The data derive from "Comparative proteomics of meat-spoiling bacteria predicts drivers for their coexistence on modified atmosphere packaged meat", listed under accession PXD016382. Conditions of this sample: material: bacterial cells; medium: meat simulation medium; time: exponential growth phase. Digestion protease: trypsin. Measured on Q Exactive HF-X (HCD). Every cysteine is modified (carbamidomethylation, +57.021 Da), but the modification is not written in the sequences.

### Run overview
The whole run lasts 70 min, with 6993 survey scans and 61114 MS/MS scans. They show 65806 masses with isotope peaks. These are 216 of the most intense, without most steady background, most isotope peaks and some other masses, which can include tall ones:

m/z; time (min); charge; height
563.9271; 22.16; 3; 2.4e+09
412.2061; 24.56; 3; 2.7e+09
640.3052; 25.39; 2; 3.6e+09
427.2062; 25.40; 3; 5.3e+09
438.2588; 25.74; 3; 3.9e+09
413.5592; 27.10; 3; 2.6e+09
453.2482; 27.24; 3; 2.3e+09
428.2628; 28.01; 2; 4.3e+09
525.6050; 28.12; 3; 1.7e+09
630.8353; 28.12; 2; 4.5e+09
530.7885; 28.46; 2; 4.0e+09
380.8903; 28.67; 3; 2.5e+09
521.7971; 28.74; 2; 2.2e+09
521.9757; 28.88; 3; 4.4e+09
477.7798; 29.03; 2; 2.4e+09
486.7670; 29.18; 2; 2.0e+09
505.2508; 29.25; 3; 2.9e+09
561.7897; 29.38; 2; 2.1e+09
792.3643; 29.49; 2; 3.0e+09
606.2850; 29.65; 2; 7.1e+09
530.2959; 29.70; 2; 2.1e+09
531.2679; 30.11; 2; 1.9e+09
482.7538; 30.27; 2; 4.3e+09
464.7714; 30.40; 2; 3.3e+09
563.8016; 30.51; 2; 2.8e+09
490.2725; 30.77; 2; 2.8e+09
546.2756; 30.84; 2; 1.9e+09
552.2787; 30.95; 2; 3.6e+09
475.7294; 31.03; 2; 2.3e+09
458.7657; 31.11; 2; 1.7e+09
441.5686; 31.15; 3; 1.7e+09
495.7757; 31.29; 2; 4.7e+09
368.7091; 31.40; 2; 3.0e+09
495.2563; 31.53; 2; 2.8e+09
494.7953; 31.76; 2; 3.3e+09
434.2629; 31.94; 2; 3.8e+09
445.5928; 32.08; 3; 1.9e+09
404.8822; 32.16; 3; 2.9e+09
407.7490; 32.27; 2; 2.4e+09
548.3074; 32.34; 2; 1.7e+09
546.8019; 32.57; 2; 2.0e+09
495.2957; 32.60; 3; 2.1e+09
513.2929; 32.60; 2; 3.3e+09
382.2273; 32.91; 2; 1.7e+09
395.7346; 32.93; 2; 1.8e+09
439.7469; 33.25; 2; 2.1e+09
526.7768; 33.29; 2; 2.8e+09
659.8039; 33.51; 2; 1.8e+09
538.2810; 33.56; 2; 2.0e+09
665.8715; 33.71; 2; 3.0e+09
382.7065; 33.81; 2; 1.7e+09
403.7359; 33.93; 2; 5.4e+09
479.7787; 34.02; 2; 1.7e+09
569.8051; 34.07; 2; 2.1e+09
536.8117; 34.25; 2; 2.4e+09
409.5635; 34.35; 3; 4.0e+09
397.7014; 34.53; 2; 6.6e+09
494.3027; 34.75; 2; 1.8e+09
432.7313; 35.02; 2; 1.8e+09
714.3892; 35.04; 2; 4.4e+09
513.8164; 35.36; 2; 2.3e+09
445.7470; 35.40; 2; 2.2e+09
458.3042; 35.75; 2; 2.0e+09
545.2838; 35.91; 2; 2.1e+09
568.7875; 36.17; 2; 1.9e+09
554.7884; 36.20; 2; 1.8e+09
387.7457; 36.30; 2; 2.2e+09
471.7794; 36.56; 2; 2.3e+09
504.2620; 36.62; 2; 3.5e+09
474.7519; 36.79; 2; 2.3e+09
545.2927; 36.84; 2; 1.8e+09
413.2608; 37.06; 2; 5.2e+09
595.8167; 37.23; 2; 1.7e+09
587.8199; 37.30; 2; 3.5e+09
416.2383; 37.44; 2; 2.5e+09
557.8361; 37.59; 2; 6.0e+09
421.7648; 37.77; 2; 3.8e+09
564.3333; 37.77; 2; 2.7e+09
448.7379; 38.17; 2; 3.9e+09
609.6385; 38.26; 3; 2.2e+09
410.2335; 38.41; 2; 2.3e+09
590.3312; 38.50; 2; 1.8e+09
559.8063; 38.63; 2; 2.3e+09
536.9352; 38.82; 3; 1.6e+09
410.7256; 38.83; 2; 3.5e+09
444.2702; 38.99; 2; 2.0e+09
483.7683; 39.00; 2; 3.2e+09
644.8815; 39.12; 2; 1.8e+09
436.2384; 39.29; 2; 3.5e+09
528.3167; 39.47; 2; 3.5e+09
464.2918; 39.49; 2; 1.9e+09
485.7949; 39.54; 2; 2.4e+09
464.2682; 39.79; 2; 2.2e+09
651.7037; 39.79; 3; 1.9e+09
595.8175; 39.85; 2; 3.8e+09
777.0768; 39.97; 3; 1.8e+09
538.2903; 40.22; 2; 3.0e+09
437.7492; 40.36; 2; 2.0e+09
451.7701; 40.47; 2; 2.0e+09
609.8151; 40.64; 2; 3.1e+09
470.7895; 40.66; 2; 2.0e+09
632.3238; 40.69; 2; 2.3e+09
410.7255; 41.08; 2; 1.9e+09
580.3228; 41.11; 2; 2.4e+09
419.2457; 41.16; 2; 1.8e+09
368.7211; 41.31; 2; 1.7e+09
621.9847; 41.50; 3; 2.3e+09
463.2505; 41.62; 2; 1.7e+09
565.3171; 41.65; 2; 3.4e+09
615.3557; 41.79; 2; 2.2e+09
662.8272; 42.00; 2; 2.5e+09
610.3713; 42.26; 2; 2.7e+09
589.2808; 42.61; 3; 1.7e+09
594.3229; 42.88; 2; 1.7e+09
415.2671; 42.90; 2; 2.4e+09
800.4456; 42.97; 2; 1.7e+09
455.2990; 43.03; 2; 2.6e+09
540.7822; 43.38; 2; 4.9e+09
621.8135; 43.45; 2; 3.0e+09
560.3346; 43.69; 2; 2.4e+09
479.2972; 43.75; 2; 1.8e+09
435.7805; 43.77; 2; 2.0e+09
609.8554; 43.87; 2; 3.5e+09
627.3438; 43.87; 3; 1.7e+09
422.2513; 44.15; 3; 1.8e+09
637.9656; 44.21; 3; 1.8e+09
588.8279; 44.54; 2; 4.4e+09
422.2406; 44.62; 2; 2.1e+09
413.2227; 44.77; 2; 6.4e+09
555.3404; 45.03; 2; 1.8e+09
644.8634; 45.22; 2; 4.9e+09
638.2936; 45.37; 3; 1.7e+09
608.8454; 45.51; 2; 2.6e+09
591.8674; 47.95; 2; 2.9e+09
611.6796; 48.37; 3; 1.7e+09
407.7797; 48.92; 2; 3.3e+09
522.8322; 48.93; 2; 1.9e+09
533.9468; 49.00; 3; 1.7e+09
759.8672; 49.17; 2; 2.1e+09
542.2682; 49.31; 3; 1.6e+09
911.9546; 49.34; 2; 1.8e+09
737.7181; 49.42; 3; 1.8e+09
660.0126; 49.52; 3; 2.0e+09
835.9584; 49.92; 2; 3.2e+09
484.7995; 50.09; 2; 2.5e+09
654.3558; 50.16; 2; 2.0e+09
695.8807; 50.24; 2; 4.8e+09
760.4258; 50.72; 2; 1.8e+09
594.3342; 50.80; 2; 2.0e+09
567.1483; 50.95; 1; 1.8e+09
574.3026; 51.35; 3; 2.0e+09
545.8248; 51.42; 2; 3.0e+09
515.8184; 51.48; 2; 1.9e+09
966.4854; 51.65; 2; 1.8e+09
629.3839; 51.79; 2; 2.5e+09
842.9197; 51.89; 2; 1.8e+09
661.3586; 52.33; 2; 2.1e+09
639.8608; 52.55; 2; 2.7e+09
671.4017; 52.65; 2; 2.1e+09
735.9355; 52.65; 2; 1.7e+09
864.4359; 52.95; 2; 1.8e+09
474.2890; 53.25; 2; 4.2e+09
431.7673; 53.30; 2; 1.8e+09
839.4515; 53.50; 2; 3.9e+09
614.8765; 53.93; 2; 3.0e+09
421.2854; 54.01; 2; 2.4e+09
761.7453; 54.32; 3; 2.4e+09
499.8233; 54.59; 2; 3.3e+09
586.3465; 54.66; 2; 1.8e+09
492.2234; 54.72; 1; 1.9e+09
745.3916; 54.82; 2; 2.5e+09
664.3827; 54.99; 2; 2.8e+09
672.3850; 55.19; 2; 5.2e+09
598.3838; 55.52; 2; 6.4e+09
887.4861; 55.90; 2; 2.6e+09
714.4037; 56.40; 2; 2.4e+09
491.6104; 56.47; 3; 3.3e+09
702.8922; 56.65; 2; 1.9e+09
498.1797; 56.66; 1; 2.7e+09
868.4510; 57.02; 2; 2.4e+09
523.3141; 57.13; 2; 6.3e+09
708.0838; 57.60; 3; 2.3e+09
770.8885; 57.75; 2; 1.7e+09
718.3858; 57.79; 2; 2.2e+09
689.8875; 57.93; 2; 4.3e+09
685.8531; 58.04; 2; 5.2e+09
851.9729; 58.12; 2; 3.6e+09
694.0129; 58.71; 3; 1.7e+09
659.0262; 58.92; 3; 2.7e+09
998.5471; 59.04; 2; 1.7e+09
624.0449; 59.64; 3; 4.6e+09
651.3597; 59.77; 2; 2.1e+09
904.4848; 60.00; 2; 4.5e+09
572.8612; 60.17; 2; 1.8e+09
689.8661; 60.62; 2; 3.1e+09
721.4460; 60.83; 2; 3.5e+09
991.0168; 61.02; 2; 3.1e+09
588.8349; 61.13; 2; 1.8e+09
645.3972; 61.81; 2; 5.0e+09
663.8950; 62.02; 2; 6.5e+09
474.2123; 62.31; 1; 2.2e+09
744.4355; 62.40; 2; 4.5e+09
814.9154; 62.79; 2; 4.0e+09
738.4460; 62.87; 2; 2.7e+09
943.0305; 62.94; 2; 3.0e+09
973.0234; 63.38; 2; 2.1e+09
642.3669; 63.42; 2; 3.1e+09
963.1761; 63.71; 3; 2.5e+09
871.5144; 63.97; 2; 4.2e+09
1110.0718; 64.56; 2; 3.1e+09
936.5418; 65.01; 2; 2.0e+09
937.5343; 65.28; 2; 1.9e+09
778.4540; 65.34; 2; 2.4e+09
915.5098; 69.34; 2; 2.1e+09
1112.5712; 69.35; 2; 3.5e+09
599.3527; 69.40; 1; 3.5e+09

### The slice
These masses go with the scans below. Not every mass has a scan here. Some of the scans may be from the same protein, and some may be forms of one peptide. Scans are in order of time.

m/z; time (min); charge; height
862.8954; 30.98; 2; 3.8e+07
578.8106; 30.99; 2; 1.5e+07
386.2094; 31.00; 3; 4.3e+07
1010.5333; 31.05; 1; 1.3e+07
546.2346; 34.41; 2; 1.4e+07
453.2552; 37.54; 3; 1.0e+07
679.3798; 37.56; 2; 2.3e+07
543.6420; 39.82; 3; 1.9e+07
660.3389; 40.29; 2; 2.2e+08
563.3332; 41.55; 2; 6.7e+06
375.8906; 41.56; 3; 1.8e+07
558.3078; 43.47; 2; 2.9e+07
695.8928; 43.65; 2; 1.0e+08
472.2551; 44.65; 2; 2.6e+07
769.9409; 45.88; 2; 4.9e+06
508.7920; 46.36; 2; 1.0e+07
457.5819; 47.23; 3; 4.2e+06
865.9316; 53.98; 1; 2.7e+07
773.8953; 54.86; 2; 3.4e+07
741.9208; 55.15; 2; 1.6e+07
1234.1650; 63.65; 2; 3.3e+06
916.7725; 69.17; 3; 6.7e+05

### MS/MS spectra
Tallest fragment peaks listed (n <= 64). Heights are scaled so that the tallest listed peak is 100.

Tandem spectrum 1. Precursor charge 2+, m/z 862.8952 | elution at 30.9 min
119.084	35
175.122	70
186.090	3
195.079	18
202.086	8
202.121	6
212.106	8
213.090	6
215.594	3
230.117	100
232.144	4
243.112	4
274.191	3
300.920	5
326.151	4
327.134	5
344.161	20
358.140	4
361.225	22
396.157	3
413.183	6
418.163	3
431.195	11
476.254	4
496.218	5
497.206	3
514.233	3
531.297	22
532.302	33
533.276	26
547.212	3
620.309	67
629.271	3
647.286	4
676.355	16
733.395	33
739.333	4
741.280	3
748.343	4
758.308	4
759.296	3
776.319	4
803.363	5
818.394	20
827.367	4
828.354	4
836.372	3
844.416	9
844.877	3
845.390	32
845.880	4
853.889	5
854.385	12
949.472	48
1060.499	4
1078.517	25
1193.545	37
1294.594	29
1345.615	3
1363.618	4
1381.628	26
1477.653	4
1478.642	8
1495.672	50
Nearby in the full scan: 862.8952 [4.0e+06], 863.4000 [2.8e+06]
Top candidate: TQNSTDESEISGDSVR 99%
Peak identities:
| m/z | ion |
|---|---|
| 175.122 | y1 |
| 274.191 | y2 |
| 361.225 | y3 |
| 476.254 | y4 |
| 533.276 | y5 |
| 620.309 | y6 |
| 733.395 | y7 |
| 949.472 | y9 |
| 1078.517 | y10 |
| 1193.545 | y11 |
| 1294.594 | y12 |
| 1381.628 | y13 |
| 1495.672 | y14 |
| 748.343 | y14(2+) |
| 230.117 | b2 |
| 344.161 | b3 |
| 431.195 | b4 |
| 776.319 | b7 |
| 1060.499 | y10-18 |
| 1363.618 | y13-18 |
| 1477.653 | y14-18 |
| 1478.642 | y14-17 |
| 739.333 | y14-18(2+) |
| 803.363 | y15-18(2+) |
| 212.106 | b2-18 |
| 213.090 | b2-17 |
| 326.151 | b3-18 |
| 327.134 | b3-17 |
| 413.183 | b4-18 |
| 514.233 | b5-18 |
| 758.308 | b7-18 |
| 759.296 | b7-17 |
| 202.121 | a2 |
| 853.889 | parent-18(2+) |
| 854.385 | parent-17(2+) |
| 202.086 | internal-NS |
| 243.112 | internal-QN |
| 418.163 | internal-NSTD |

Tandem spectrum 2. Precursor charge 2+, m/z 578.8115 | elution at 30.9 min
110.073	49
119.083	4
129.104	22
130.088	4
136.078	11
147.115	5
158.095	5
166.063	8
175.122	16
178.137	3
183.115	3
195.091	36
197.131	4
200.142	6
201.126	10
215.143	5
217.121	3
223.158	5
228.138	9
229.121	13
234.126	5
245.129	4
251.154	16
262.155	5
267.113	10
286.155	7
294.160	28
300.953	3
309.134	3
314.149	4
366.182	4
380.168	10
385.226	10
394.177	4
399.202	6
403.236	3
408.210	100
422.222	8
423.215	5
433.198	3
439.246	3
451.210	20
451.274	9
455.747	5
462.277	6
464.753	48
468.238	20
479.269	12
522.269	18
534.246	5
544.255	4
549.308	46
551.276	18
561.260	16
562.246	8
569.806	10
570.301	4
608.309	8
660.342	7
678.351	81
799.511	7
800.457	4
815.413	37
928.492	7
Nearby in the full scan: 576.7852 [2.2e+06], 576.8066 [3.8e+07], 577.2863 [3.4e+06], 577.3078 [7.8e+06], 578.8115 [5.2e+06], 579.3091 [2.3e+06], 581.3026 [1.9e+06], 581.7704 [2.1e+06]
Top candidate: LDIHESTVSR 99%
Peak identities:
| m/z | ion |
|---|---|
| 175.122 | y1 |
| 262.155 | y2 |
| 462.277 | y4 |
| 549.308 | y5 |
| 678.351 | y6 |
| 815.413 | y7 |
| 408.210 | y7(2+) |
| 928.492 | y8 |
| 464.753 | y8(2+) |
| 522.269 | y9(2+) |
| 229.121 | b2 |
| 479.269 | b4 |
| 608.309 | b5 |
| 158.095 | y1-17 |
| 245.129 | y2-17 |
| 660.342 | y6-18 |
| 399.202 | y7-18(2+) |
| 455.747 | y8-18(2+) |
| 201.126 | a2 |
| 451.274 | a4 |
| 569.806 | parent-18(2+) |
| 570.301 | parent-17(2+) |
| 223.158 | internal-IH-28 |
| 251.154 | internal-IH |
| 267.113 | internal-HE |
| 366.182 | internal-DIH |
| 110.073 | immonium H |

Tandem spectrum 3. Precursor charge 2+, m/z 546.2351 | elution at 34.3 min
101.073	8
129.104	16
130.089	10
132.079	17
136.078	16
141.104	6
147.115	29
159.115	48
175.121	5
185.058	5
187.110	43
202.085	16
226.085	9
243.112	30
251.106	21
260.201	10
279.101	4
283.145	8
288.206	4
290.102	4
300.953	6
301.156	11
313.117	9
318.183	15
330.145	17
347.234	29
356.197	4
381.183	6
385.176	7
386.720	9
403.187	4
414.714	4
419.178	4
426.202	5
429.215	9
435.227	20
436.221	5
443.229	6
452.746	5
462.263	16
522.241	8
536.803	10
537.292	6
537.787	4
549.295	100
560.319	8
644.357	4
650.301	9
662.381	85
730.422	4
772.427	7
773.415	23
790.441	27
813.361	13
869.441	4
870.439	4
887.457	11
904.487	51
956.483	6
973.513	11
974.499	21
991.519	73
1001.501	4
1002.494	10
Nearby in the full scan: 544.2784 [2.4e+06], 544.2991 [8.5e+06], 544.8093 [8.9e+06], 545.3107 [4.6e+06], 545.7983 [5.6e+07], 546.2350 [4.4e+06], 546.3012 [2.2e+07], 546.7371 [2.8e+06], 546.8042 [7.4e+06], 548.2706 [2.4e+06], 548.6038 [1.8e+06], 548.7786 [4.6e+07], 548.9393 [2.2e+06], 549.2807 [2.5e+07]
Top candidate: DYYQEMSR 90%
Peak identities:
| m/z | ion |
|---|---|
| 175.121 | y1 |
| 522.241 | y4 |
| 650.301 | y5 |
| 813.361 | y6 |
| 279.101 | b2 |
| 251.106 | a2 |
| 101.073 | immonium Q |
| 136.078 | immonium Y |
Probably mixed in: VSNQLSDSLK, 2+, precursor 545.80. Ions: y1 147.115, b2 187.110, y2 260.201, b3 301.156, y3 347.234, b4 429.215, y4 462.263, y5 549.295, y6 662.381, y7 790.441, y8 904.487, y9 991.519

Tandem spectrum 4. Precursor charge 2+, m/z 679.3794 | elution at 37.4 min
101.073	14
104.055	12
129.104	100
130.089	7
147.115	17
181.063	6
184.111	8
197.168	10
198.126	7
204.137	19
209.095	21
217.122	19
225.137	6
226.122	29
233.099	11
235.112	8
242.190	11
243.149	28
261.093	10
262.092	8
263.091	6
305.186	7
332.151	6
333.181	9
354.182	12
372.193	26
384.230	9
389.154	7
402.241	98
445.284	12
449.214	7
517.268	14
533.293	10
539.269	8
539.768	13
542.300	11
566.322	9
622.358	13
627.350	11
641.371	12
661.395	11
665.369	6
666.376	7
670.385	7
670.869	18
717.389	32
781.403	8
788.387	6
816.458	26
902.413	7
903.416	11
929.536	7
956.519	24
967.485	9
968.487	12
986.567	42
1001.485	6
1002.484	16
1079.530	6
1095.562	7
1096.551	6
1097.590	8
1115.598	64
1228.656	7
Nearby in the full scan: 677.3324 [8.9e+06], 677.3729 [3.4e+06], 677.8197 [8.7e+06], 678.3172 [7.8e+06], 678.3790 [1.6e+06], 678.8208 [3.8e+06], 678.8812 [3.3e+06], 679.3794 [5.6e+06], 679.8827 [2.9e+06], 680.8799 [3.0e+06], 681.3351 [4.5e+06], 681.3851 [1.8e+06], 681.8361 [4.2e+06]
Top candidate: NKEGLVSIDPTGK 99%
Peak identities:
| m/z | ion |
|---|---|
| 147.115 | y1 |
| 204.137 | y2 |
| 305.186 | y3 |
| 402.241 | y4 |
| 517.268 | y5 |
| 717.389 | y7 |
| 816.458 | y8 |
| 929.536 | y9 |
| 986.567 | y10 |
| 622.358 | y12(2+) |
| 243.149 | b2 |
| 372.193 | b3 |
| 542.300 | b5 |
| 641.371 | b6 |
| 956.519 | b9 |
| 129.104 | y1-18 |
| 130.089 | y1-17 |
| 384.230 | y4-18 |
| 1097.590 | y11-18 |
| 225.137 | b2-18 |
| 226.122 | b2-17 |
| 354.182 | b3-18 |
| 670.869 | parent-17(2+) |

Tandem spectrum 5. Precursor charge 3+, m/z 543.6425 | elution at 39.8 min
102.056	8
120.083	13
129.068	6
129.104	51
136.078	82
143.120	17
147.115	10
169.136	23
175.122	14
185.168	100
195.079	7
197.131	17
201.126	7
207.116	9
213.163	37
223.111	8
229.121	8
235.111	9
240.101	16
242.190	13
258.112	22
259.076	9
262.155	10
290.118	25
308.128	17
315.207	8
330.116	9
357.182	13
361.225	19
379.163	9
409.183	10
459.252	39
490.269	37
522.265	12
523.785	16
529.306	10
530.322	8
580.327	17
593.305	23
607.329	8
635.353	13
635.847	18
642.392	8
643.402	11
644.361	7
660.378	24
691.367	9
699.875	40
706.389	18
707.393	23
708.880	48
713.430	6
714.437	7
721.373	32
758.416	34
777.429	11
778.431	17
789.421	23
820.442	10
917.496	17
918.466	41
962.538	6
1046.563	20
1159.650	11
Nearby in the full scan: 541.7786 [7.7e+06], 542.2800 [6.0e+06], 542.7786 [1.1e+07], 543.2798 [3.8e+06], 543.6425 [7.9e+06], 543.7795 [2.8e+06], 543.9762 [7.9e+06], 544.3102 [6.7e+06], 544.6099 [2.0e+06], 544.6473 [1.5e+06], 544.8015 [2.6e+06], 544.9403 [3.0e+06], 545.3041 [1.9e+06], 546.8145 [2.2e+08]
Top candidate: IVEQLKEEGIEVSR 99%
Peak identities:
| m/z | ion |
|---|---|
| 175.122 | y1 |
| 262.155 | y2 |
| 361.225 | y3 |
| 490.269 | y4 |
| 660.378 | y6 |
| 789.421 | y7 |
| 918.466 | y8 |
| 1046.563 | y9 |
| 523.785 | y9(2+) |
| 1159.650 | y10 |
| 580.327 | y10(2+) |
| 644.361 | y11(2+) |
| 708.880 | y12(2+) |
| 758.416 | y13(2+) |
| 213.163 | b2 |
| 635.353 | y11-18(2+) |
| 635.847 | y11-17(2+) |
| 699.875 | y12-18(2+) |
| 185.168 | a2 |
| 201.126 | internal-VE-28 |
| 229.121 | internal-VE |
| 240.101 | internal-EQ-18 |
| 242.190 | internal-LK |
| 258.112 | internal-EQ |
| 357.182 | internal-VEQ |
| 102.056 | immonium E |
Probably mixed in: GSYALALM(+15.99)DK, 2+, precursor 542.78. Ions: y1 147.115, b3 308.128, y3 409.183, y4 522.265, y5 593.305, y6 706.389, y7 777.429

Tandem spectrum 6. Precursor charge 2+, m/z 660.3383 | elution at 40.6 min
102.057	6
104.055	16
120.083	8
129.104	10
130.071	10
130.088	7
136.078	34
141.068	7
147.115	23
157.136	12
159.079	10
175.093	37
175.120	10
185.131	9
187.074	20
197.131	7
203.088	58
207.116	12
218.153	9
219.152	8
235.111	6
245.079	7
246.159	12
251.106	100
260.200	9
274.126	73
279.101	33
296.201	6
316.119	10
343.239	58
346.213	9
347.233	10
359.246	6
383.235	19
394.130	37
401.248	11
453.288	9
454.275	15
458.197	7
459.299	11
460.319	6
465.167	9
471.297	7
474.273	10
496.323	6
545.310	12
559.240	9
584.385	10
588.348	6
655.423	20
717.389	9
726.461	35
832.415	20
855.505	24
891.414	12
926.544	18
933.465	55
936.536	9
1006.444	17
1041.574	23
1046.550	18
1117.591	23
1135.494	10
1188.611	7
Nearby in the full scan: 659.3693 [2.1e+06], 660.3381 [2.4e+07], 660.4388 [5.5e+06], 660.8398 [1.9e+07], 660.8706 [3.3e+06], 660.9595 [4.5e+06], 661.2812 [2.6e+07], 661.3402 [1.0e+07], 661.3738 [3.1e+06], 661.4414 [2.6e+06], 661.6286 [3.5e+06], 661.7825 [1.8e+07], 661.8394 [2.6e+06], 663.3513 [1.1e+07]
Top candidate: DYDAEAAIQPVK 99%
Peak identities:
| m/z | ion |
|---|---|
| 147.115 | y1 |
| 343.239 | y3 |
| 471.297 | y4 |
| 584.385 | y5 |
| 655.423 | y6 |
| 726.461 | y7 |
| 855.505 | y8 |
| 926.544 | y9 |
| 1041.574 | y10 |
| 279.101 | b2 |
| 394.130 | b3 |
| 465.167 | b4 |
| 129.104 | y1-18 |
| 130.088 | y1-17 |
| 453.288 | y4-18 |
| 454.275 | y4-17 |
| 251.106 | a2 |
| 316.119 | internal-DAE |
| 102.057 | immonium E |
| 136.078 | immonium Y |

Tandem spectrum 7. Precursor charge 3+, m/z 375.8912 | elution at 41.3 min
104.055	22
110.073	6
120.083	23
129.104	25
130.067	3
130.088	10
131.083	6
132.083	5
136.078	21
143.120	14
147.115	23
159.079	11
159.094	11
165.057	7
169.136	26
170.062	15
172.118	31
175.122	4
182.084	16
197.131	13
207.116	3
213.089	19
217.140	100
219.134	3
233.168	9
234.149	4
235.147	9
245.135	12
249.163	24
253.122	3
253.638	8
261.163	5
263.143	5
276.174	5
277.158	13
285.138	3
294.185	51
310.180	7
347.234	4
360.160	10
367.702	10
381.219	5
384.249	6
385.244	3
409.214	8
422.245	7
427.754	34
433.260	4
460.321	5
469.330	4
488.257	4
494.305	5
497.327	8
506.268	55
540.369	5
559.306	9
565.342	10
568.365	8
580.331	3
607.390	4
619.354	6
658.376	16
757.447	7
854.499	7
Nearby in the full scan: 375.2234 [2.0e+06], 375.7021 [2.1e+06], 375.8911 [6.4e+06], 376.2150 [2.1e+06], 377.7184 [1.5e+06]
Top candidate: TGLPVVHFQK 95%
Peak identities:
| m/z | ion |
|---|---|
| 147.115 | y1 |
| 422.245 | y3 |
| 559.306 | y4 |
| 658.376 | y5 |
| 757.447 | y6 |
| 854.499 | y7 |
| 427.754 | y7(2+) |
| 159.079 | b2 |
| 129.104 | y1-18 |
| 130.088 | y1-17 |
| 131.083 | a2 |
| 110.073 | immonium H |
| 120.083 | immonium F |

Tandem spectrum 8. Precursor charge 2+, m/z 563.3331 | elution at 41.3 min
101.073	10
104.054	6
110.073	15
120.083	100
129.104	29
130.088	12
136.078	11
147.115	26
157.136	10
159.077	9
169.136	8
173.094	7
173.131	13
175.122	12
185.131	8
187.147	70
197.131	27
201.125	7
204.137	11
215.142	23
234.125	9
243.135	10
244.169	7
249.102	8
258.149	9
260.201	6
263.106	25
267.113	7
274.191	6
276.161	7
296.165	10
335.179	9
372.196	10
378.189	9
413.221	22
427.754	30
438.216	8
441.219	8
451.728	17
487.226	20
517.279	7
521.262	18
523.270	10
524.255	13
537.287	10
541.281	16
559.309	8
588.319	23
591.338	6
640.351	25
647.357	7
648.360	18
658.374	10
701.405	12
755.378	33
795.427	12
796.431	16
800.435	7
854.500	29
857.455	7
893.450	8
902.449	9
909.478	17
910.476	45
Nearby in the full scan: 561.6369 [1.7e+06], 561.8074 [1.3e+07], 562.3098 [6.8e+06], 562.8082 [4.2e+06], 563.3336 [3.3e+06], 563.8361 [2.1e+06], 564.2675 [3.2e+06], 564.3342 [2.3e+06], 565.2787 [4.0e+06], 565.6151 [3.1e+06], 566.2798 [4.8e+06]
Same neutral mass as scan 7, at another charge and at about the same time. The peaks in common include that scan's b2, y1, y4, y5, y7 and y7(2+).
Top candidate: TGLPVVHFQK 99%
Peak identities:
| m/z | ion |
|---|---|
| 147.115 | y1 |
| 559.309 | y4 |
| 658.374 | y5 |
| 854.500 | y7 |
| 427.754 | y7(2+) |
| 159.077 | b2 |
| 129.104 | y1-18 |
| 130.088 | y1-17 |
| 258.149 | y2-17 |
| 244.169 | a3 |
| 101.073 | immonium Q |
| 110.073 | immonium H |
| 120.083 | immonium F |

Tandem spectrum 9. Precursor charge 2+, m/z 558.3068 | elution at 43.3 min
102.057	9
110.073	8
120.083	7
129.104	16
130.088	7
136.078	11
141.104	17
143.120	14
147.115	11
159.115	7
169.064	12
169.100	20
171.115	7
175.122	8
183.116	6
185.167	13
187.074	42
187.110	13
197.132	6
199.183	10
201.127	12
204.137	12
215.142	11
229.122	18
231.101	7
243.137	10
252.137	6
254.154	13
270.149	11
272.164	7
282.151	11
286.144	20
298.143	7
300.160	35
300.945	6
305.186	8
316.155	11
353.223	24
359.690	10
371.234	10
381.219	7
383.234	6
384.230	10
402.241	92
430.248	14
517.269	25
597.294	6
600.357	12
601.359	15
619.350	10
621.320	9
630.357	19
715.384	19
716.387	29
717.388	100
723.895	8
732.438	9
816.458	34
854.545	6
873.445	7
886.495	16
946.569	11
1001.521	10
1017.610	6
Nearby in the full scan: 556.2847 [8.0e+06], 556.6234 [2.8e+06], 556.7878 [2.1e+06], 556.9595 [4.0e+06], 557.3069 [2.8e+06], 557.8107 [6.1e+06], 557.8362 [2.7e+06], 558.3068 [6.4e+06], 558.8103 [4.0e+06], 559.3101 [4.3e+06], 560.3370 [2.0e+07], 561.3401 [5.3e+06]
Compared with scan 4, this peptide measures about 242.15 Da lighter. Recurring here: scan 4's y1, y2, y3, y4, y5, y7 and y8. Moved by the same mass: scan 4's b5 to 300.160 (b3 here).
Top candidate: EGLVSIDPTGK 99%
Peak identities:
| m/z | ion |
|---|---|
| 147.115 | y1 |
| 204.137 | y2 |
| 305.186 | y3 |
| 402.241 | y4 |
| 517.269 | y5 |
| 630.357 | y6 |
| 717.388 | y7 |
| 816.458 | y8 |
| 187.074 | b2 |
| 300.160 | b3 |
| 129.104 | y1-18 |
| 130.088 | y1-17 |
| 187.110 | y2-17 |
| 384.230 | y4-18 |
| 169.064 | b2-18 |
| 282.151 | b3-18 |
| 381.219 | b4-18 |
| 102.057 | a1 |
| 272.164 | a3 |
| 143.120 | internal-GL-28 |
| 171.115 | internal-GL |
| 183.116 | internal-SI-18 |
| 201.127 | internal-SI |
| 229.122 | internal-ID |
| 298.143 | internal-SID-18 |
| 316.155 | internal-SID |

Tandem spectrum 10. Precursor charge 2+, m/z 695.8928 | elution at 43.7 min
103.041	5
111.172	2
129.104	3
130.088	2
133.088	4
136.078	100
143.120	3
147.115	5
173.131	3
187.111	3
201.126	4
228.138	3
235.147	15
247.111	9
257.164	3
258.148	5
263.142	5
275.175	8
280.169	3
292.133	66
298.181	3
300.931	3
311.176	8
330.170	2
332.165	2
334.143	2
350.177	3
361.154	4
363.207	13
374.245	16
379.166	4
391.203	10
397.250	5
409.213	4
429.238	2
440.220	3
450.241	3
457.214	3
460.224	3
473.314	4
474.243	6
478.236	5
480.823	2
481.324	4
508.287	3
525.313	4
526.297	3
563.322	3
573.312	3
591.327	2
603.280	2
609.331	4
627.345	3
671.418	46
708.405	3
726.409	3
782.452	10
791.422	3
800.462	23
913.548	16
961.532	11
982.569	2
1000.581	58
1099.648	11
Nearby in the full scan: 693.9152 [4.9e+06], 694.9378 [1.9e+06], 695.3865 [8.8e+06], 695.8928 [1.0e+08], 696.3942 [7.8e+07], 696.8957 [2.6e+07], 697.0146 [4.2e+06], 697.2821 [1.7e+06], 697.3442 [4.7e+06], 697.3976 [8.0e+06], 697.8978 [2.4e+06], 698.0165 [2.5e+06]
Top candidate: GAYVSIEPTVVQK 99%
Peak identities:
| m/z | ion |
|---|---|
| 147.115 | y1 |
| 275.175 | y2 |
| 374.245 | y3 |
| 473.314 | y4 |
| 671.418 | y6 |
| 800.462 | y7 |
| 913.548 | y8 |
| 1000.581 | y9 |
| 1099.648 | y10 |
| 292.133 | b3 |
| 391.203 | b4 |
| 478.236 | b5 |
| 591.327 | b6 |
| 129.104 | y1-18 |
| 130.088 | y1-17 |
| 257.164 | y2-18 |
| 258.148 | y2-17 |
| 782.452 | y7-18 |
| 982.569 | y9-18 |
| 460.224 | b5-18 |
| 573.312 | b6-18 |
| 363.207 | a4 |
| 450.241 | a5 |
| 173.131 | internal-SI-28 |
| 187.111 | internal-VS |
| 201.126 | internal-SI |
| 228.138 | internal-VQ |
| 235.147 | internal-YV-28 |
| 263.142 | internal-YV |
| 280.169 | internal-PTV-18 |
| 298.181 | internal-PTV |
| 330.170 | internal-SIE |
| 332.165 | internal-YVS-18 |
| 350.177 | internal-YVS |
| 397.250 | internal-PTVV |
| 429.238 | internal-VSIE |
| 525.313 | internal-PTVVQ |
| 136.078 | immonium Y |

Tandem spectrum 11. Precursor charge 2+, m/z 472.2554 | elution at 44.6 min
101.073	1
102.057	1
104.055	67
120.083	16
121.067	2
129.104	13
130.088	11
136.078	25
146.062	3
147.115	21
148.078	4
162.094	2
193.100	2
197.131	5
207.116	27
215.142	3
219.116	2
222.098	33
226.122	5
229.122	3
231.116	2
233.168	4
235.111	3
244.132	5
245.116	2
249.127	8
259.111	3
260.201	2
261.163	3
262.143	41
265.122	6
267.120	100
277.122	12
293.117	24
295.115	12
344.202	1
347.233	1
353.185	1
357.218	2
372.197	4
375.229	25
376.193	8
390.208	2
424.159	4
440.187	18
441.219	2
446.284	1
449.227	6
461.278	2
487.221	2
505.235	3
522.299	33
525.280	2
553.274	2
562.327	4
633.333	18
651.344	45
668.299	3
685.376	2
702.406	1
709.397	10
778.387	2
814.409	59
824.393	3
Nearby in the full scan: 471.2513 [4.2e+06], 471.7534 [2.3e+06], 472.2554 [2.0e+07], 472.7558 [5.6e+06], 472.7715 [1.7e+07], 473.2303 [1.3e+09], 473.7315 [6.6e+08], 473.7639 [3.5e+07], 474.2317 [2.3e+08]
Top candidate: SFFTNSLK 90%
Peak identities:
| m/z | ion |
|---|---|
| 147.115 | y1 |
| 260.201 | y2 |
| 347.233 | y3 |
| 461.278 | y4 |
| 562.327 | y5 |
| 709.397 | y6 |
| 235.111 | b2 |
| 129.104 | y1-18 |
| 130.088 | y1-17 |
| 207.116 | a2 |
| 120.083 | immonium F |
Probably mixed in: MYEFLDK, 2+, precursor 473.23. Ions: y2 262.143, b2 295.115, y3 375.229, b3 424.159, y4 522.299, y5 651.344, y6 814.409

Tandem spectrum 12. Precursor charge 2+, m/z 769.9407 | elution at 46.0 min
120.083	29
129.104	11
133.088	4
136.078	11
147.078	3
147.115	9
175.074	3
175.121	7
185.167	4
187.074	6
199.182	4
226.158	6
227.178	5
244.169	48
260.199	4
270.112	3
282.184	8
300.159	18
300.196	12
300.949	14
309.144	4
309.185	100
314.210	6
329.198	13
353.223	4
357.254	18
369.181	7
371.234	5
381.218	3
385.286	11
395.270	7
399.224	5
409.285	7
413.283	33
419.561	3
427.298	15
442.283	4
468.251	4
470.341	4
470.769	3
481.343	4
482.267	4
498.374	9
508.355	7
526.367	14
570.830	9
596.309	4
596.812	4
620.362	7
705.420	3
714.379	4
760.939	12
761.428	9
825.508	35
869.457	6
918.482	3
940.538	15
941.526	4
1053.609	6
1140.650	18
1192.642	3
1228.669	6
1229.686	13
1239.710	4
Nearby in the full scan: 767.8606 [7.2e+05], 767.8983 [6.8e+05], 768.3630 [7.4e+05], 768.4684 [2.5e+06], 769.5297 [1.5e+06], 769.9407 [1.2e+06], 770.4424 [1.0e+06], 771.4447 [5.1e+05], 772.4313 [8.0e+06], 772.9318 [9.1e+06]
Against scan 9, the neutral mass is about 423.27 Da heavier. Shared peaks include scan 9's b2 and b3. Shifted by that mass: that scan's y4 to 825.508 (y8 here), y5 to 940.538 (y9 here), y6 to 1053.609 (y10 here), y7 to 1140.650 (y11 here), y8 to 1239.710 (y12 here).
Top candidate: EGLVSIDPTGKLPGR 99%
Peak identities:
| m/z | ion |
|---|---|
| 175.121 | y1 |
| 329.198 | y3 |
| 442.283 | y4 |
| 825.508 | y8 |
| 940.538 | y9 |
| 470.769 | y9(2+) |
| 1053.609 | y10 |
| 1140.650 | y11 |
| 570.830 | y11(2+) |
| 1239.710 | y12 |
| 620.362 | y12(2+) |
| 705.420 | y14(2+) |
| 187.074 | b2 |
| 300.159 | b3 |
| 399.224 | b4 |
| 714.379 | b7 |
| 381.218 | b4-18 |
| 468.251 | b5-18 |
| 371.234 | a4 |
| 760.939 | parent-18(2+) |
| 761.428 | parent-17(2+) |
| 282.184 | internal-LVS-18 |
| 300.196 | internal-LVS |
| 413.283 | internal-LVSI |

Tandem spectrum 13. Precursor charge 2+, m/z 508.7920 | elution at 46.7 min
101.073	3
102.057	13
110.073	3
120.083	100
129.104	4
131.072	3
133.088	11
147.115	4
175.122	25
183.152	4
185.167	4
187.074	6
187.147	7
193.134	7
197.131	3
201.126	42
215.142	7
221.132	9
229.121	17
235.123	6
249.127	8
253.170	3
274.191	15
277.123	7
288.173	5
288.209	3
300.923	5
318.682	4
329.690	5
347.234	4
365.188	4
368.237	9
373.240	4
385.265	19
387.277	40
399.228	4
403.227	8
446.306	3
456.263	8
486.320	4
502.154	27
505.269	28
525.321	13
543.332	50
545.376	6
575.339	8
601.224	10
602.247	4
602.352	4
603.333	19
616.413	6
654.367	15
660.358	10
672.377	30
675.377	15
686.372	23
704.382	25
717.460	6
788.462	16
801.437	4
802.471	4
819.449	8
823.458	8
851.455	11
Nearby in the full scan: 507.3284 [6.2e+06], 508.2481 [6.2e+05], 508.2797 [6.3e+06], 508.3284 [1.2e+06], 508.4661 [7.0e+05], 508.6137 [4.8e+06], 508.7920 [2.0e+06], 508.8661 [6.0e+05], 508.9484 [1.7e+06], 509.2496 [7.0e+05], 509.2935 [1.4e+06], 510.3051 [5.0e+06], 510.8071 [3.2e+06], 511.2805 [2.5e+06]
Top candidate: DILGIPSSSK 99%
Peak identities:
| m/z | ion |
|---|---|
| 147.115 | y1 |
| 505.269 | y5 |
| 675.377 | y7 |
| 788.462 | y8 |
| 229.121 | b2 |
| 399.228 | b4 |
| 129.104 | y1-18 |
| 201.126 | a2 |
Probably mixed in: IRDAFTFEGTPIR, 3+, precursor 508.28. Ions: y1 175.122, y2 288.209, b4 456.263, y5 543.332, b5 603.333, y6 672.377, b6 704.382, y7 819.449, b7 851.455

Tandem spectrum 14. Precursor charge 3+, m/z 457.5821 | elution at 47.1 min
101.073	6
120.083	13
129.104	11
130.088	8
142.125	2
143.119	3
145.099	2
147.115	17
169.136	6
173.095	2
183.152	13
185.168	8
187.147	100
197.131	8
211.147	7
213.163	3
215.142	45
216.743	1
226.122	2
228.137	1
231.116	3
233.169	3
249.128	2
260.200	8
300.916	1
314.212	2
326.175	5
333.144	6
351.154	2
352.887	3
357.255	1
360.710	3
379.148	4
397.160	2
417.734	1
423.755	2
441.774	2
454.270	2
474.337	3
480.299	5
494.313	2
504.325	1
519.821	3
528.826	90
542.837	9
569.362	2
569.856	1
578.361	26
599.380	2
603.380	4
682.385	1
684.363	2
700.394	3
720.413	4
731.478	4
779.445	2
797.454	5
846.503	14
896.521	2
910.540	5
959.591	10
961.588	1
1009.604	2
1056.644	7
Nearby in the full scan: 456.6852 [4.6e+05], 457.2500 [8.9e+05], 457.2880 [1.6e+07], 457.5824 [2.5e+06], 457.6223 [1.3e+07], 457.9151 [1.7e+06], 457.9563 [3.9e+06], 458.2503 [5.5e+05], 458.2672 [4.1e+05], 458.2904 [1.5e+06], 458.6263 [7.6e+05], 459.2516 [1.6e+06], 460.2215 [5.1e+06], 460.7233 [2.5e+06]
Top candidate: EFFLNPEHPIK 75% or EFFINPEHPIK 15%
I/L variants: identical fragment masses.
Peak identities (first sequence):
| m/z | ion |
|---|---|
| 147.115 | y1 |
| 260.200 | y2 |
| 357.255 | y3 |
| 494.313 | y4 |
| 720.413 | y6 |
| 360.710 | y6(2+) |
| 417.734 | y7(2+) |
| 129.104 | y1-18 |
| 130.088 | y1-17 |
| 249.128 | a2 |
| 120.083 | immonium F |

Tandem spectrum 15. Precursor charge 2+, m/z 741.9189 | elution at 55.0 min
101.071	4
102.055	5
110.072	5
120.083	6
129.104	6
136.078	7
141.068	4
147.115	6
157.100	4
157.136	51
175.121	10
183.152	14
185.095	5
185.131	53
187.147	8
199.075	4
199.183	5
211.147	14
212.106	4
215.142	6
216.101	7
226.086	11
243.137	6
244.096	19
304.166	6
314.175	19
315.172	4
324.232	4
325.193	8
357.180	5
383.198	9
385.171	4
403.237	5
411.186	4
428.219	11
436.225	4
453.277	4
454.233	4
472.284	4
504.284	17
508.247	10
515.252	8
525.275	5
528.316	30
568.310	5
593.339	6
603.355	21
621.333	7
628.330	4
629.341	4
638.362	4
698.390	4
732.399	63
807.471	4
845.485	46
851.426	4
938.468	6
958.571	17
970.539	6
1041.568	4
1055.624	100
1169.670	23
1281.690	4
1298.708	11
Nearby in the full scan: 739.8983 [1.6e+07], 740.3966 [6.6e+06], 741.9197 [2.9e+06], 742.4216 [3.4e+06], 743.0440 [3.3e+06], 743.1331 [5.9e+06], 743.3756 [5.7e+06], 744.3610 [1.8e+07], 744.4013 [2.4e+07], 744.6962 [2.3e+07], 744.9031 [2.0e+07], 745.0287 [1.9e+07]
Top candidate: ALENPLIEVTVER 90%
Peak identities:
| m/z | ion |
|---|---|
| 175.121 | y1 |
| 304.166 | y2 |
| 403.237 | y3 |
| 504.284 | y4 |
| 603.355 | y5 |
| 732.399 | y6 |
| 845.485 | y7 |
| 958.571 | y8 |
| 1055.624 | y9 |
| 528.316 | y9(2+) |
| 1169.670 | y10 |
| 1298.708 | y11 |
| 185.131 | b2 |
| 314.175 | b3 |
| 428.219 | b4 |
| 525.275 | b5 |
| 638.362 | b6 |
| 1281.690 | y11-17 |
| 508.247 | b5-17 |
| 621.333 | b6-17 |
| 157.136 | a2 |
| 183.152 | internal-PL-28 |
| 211.147 | internal-PL |
| 212.106 | internal-NP |
| 215.142 | internal-LE-28 |
| 216.101 | internal-EN-28 |
| 226.086 | internal-EN-18 |
| 243.137 | internal-LE |
| 244.096 | internal-EN |
| 324.232 | internal-PLI |
| 325.193 | internal-NPL |
| 357.180 | internal-LEN |
| 453.277 | internal-PLIE |
| 454.233 | internal-LENP |
| 102.055 | immonium E |

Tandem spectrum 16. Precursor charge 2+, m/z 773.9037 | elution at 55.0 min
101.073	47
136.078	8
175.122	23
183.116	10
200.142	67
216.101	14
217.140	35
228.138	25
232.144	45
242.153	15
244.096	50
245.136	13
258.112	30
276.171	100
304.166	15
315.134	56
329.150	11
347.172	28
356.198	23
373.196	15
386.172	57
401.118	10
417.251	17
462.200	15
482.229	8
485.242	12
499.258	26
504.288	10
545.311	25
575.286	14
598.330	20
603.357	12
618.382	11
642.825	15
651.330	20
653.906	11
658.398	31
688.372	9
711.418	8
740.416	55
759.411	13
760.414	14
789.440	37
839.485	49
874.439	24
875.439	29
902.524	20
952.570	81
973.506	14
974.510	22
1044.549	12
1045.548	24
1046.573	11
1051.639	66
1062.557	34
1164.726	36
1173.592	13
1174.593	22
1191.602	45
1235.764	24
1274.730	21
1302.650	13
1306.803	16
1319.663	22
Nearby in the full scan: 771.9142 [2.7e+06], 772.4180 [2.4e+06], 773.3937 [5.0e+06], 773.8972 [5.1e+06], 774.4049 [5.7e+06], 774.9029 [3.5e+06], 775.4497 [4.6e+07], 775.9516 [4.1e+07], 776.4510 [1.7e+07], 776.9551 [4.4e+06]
Top candidate: NLQECLMLQIER 99%
Peak identities:
| m/z | ion |
|---|---|
| 175.122 | y1 |
| 304.166 | y2 |
| 417.251 | y3 |
| 545.311 | y4 |
| 658.398 | y5 |
| 789.440 | y6 |
| 902.524 | y7 |
| 1062.557 | y8 |
| 1191.602 | y9 |
| 1319.663 | y10 |
| 228.138 | b2 |
| 356.198 | b3 |
| 485.242 | b4 |
| 1044.549 | y8-18 |
| 1173.592 | y9-18 |
| 651.330 | y10-18(2+) |
| 200.142 | a2 |
| 373.196 | internal-MLQ |
| 101.073 | immonium Q |

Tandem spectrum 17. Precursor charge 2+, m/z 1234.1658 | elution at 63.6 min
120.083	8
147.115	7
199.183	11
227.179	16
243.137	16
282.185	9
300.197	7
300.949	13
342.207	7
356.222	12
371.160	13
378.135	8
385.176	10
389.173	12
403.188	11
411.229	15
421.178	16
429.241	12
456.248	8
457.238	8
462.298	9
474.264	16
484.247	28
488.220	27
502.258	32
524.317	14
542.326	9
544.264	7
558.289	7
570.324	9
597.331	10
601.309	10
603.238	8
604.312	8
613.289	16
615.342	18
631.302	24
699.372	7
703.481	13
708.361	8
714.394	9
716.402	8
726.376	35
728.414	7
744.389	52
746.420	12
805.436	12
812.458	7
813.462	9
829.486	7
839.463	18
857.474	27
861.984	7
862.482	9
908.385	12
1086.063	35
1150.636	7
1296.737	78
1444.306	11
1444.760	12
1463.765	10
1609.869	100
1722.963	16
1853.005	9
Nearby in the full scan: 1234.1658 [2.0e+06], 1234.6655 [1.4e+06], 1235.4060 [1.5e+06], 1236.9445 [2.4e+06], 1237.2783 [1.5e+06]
Top candidate: unassigned

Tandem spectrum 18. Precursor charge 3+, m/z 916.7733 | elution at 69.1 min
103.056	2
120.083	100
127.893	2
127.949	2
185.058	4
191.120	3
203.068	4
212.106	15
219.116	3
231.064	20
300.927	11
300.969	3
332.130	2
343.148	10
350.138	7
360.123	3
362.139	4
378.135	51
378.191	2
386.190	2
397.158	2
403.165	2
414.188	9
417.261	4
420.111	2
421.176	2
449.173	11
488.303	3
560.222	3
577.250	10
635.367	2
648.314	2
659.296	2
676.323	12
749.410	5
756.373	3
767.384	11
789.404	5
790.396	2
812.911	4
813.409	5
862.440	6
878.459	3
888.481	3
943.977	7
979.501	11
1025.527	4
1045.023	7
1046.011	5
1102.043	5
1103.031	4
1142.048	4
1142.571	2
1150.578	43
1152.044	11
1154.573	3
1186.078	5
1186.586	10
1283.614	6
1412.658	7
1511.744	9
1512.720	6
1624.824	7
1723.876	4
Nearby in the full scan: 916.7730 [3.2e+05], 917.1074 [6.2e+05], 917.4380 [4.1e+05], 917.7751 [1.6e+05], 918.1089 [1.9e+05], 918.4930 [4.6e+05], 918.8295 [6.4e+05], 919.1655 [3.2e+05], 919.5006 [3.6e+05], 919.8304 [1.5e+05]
Top candidate: DDFAPNMAYVIVEEEFENFANRK 99%
Peak identities:
| m/z | ion |
|---|---|
| 417.261 | y3 |
| 488.303 | y4 |
| 635.367 | y5 |
| 749.410 | y6 |
| 878.459 | y7 |
| 1025.527 | y8 |
| 1154.573 | y9 |
| 1283.614 | y10 |
| 1412.658 | y11 |
| 1511.744 | y12 |
| 756.373 | y12(2+) |
| 1624.824 | y13 |
| 812.911 | y13(2+) |
| 1723.876 | y14 |
| 862.440 | y14(2+) |
| 943.977 | y15(2+) |
| 979.501 | y16(2+) |
| 1045.023 | y17(2+) |
| 1102.043 | y18(2+) |
| 1150.578 | y19(2+) |
| 1186.078 | y20(2+) |
| 231.064 | b2 |
| 378.135 | b3 |
| 449.173 | b4 |
| 1142.048 | y19-17(2+) |
| 360.123 | b3-18 |
| 203.068 | a2 |
| 350.138 | a3 |
| 421.176 | a4 |
| 191.120 | internal-FA-28 |
| 212.106 | internal-PN |
| 219.116 | internal-FA |
| 343.148 | internal-PNM |
| 414.188 | internal-APNM |
| 577.250 | internal-PNMAY |
| 676.323 | internal-PNMAYV |
| 120.083 | immonium F |
| 813.409 | y13(2+) iso1 |
| 1186.586 | y20(2+) iso1 |

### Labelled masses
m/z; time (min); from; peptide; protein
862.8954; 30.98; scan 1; TQNSTDESEISGDSVR; RNA polymerase factor sigma-54 (A0A7Z8D0V0)
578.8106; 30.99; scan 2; LDIHESTVSR; RNA polymerase factor sigma-54 (A0A7Z8D0V0)
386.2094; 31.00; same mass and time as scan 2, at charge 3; LDIHESTVSR; RNA polymerase factor sigma-54 (A0A7Z8D0V0)
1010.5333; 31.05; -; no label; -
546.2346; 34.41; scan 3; DYYQEMSR; RNA polymerase factor sigma-54 (A0A7Z8D0V0)
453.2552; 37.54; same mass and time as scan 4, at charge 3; NKEGLVSIDPTGK; YlxR family protein (A0AAW8RCH9)
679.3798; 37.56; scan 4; NKEGLVSIDPTGK; YlxR family protein (A0AAW8RCH9)
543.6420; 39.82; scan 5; IVEQLKEEGIEVSR; RNA polymerase factor sigma-54 (A0A7Z8D0V0)
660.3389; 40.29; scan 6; DYDAEAAIQPVK; RNA polymerase factor sigma-54 (A0A7Z8D0V0)
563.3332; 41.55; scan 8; TGLPVVHFQK; RNA polymerase factor sigma-54 (A0A7Z8D0V0)
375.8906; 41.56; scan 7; TGLPVVHFQK; RNA polymerase factor sigma-54 (A0A7Z8D0V0)
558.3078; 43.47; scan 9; EGLVSIDPTGK; YlxR family protein (A0AAW8RCH9)
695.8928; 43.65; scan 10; GAYVSIEPTVVQK; YlxR family protein (A0AAW8RCH9)
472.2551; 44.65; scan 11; SFFTNSLK; RNA polymerase factor sigma-54 (A0A7Z8D0V0)
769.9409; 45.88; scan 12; EGLVSIDPTGKLPGR; YlxR family protein (A0AAW8RCH9)
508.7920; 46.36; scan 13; DILGIPSSSK; RNA polymerase factor sigma-54 (A0A7Z8D0V0)
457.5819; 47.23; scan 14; EFFLNPEHPIK (I or L uncertain); RNA polymerase factor sigma-54 (A0A7Z8D0V0)
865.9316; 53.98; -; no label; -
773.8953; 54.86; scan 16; NLQECLMLQIER; RNA polymerase factor sigma-54 (A0A7Z8D0V0)
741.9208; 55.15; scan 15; ALENPLIEVTVER; RNA polymerase factor sigma-54 (A0A7Z8D0V0)
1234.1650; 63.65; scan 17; no label; -
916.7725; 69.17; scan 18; DDFAPNMAYVIVEEEFENFANRK; RNA polymerase factor sigma-54 (A0A7Z8D0V0)

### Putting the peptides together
- Scans 1, 2, 3, 5, 6, 7, 8, 11, 13, 14, 15, 16 and 18: 12 peptides of RNA polymerase factor sigma-54 (CKN69_00535, A0A7Z8D0V0). These scans cover residues 45-69, 164-198, 260-277, 321-331, 342-351, 369-376, 382-397, 418-431 and 439-448 of its 453 residues.
- Scans 4, 9, 10 and 12: 4 peptides of YlxR family protein (MX635_05840, A0AAW8RCH9). These scans cover residues 29-58 of its 94 residues.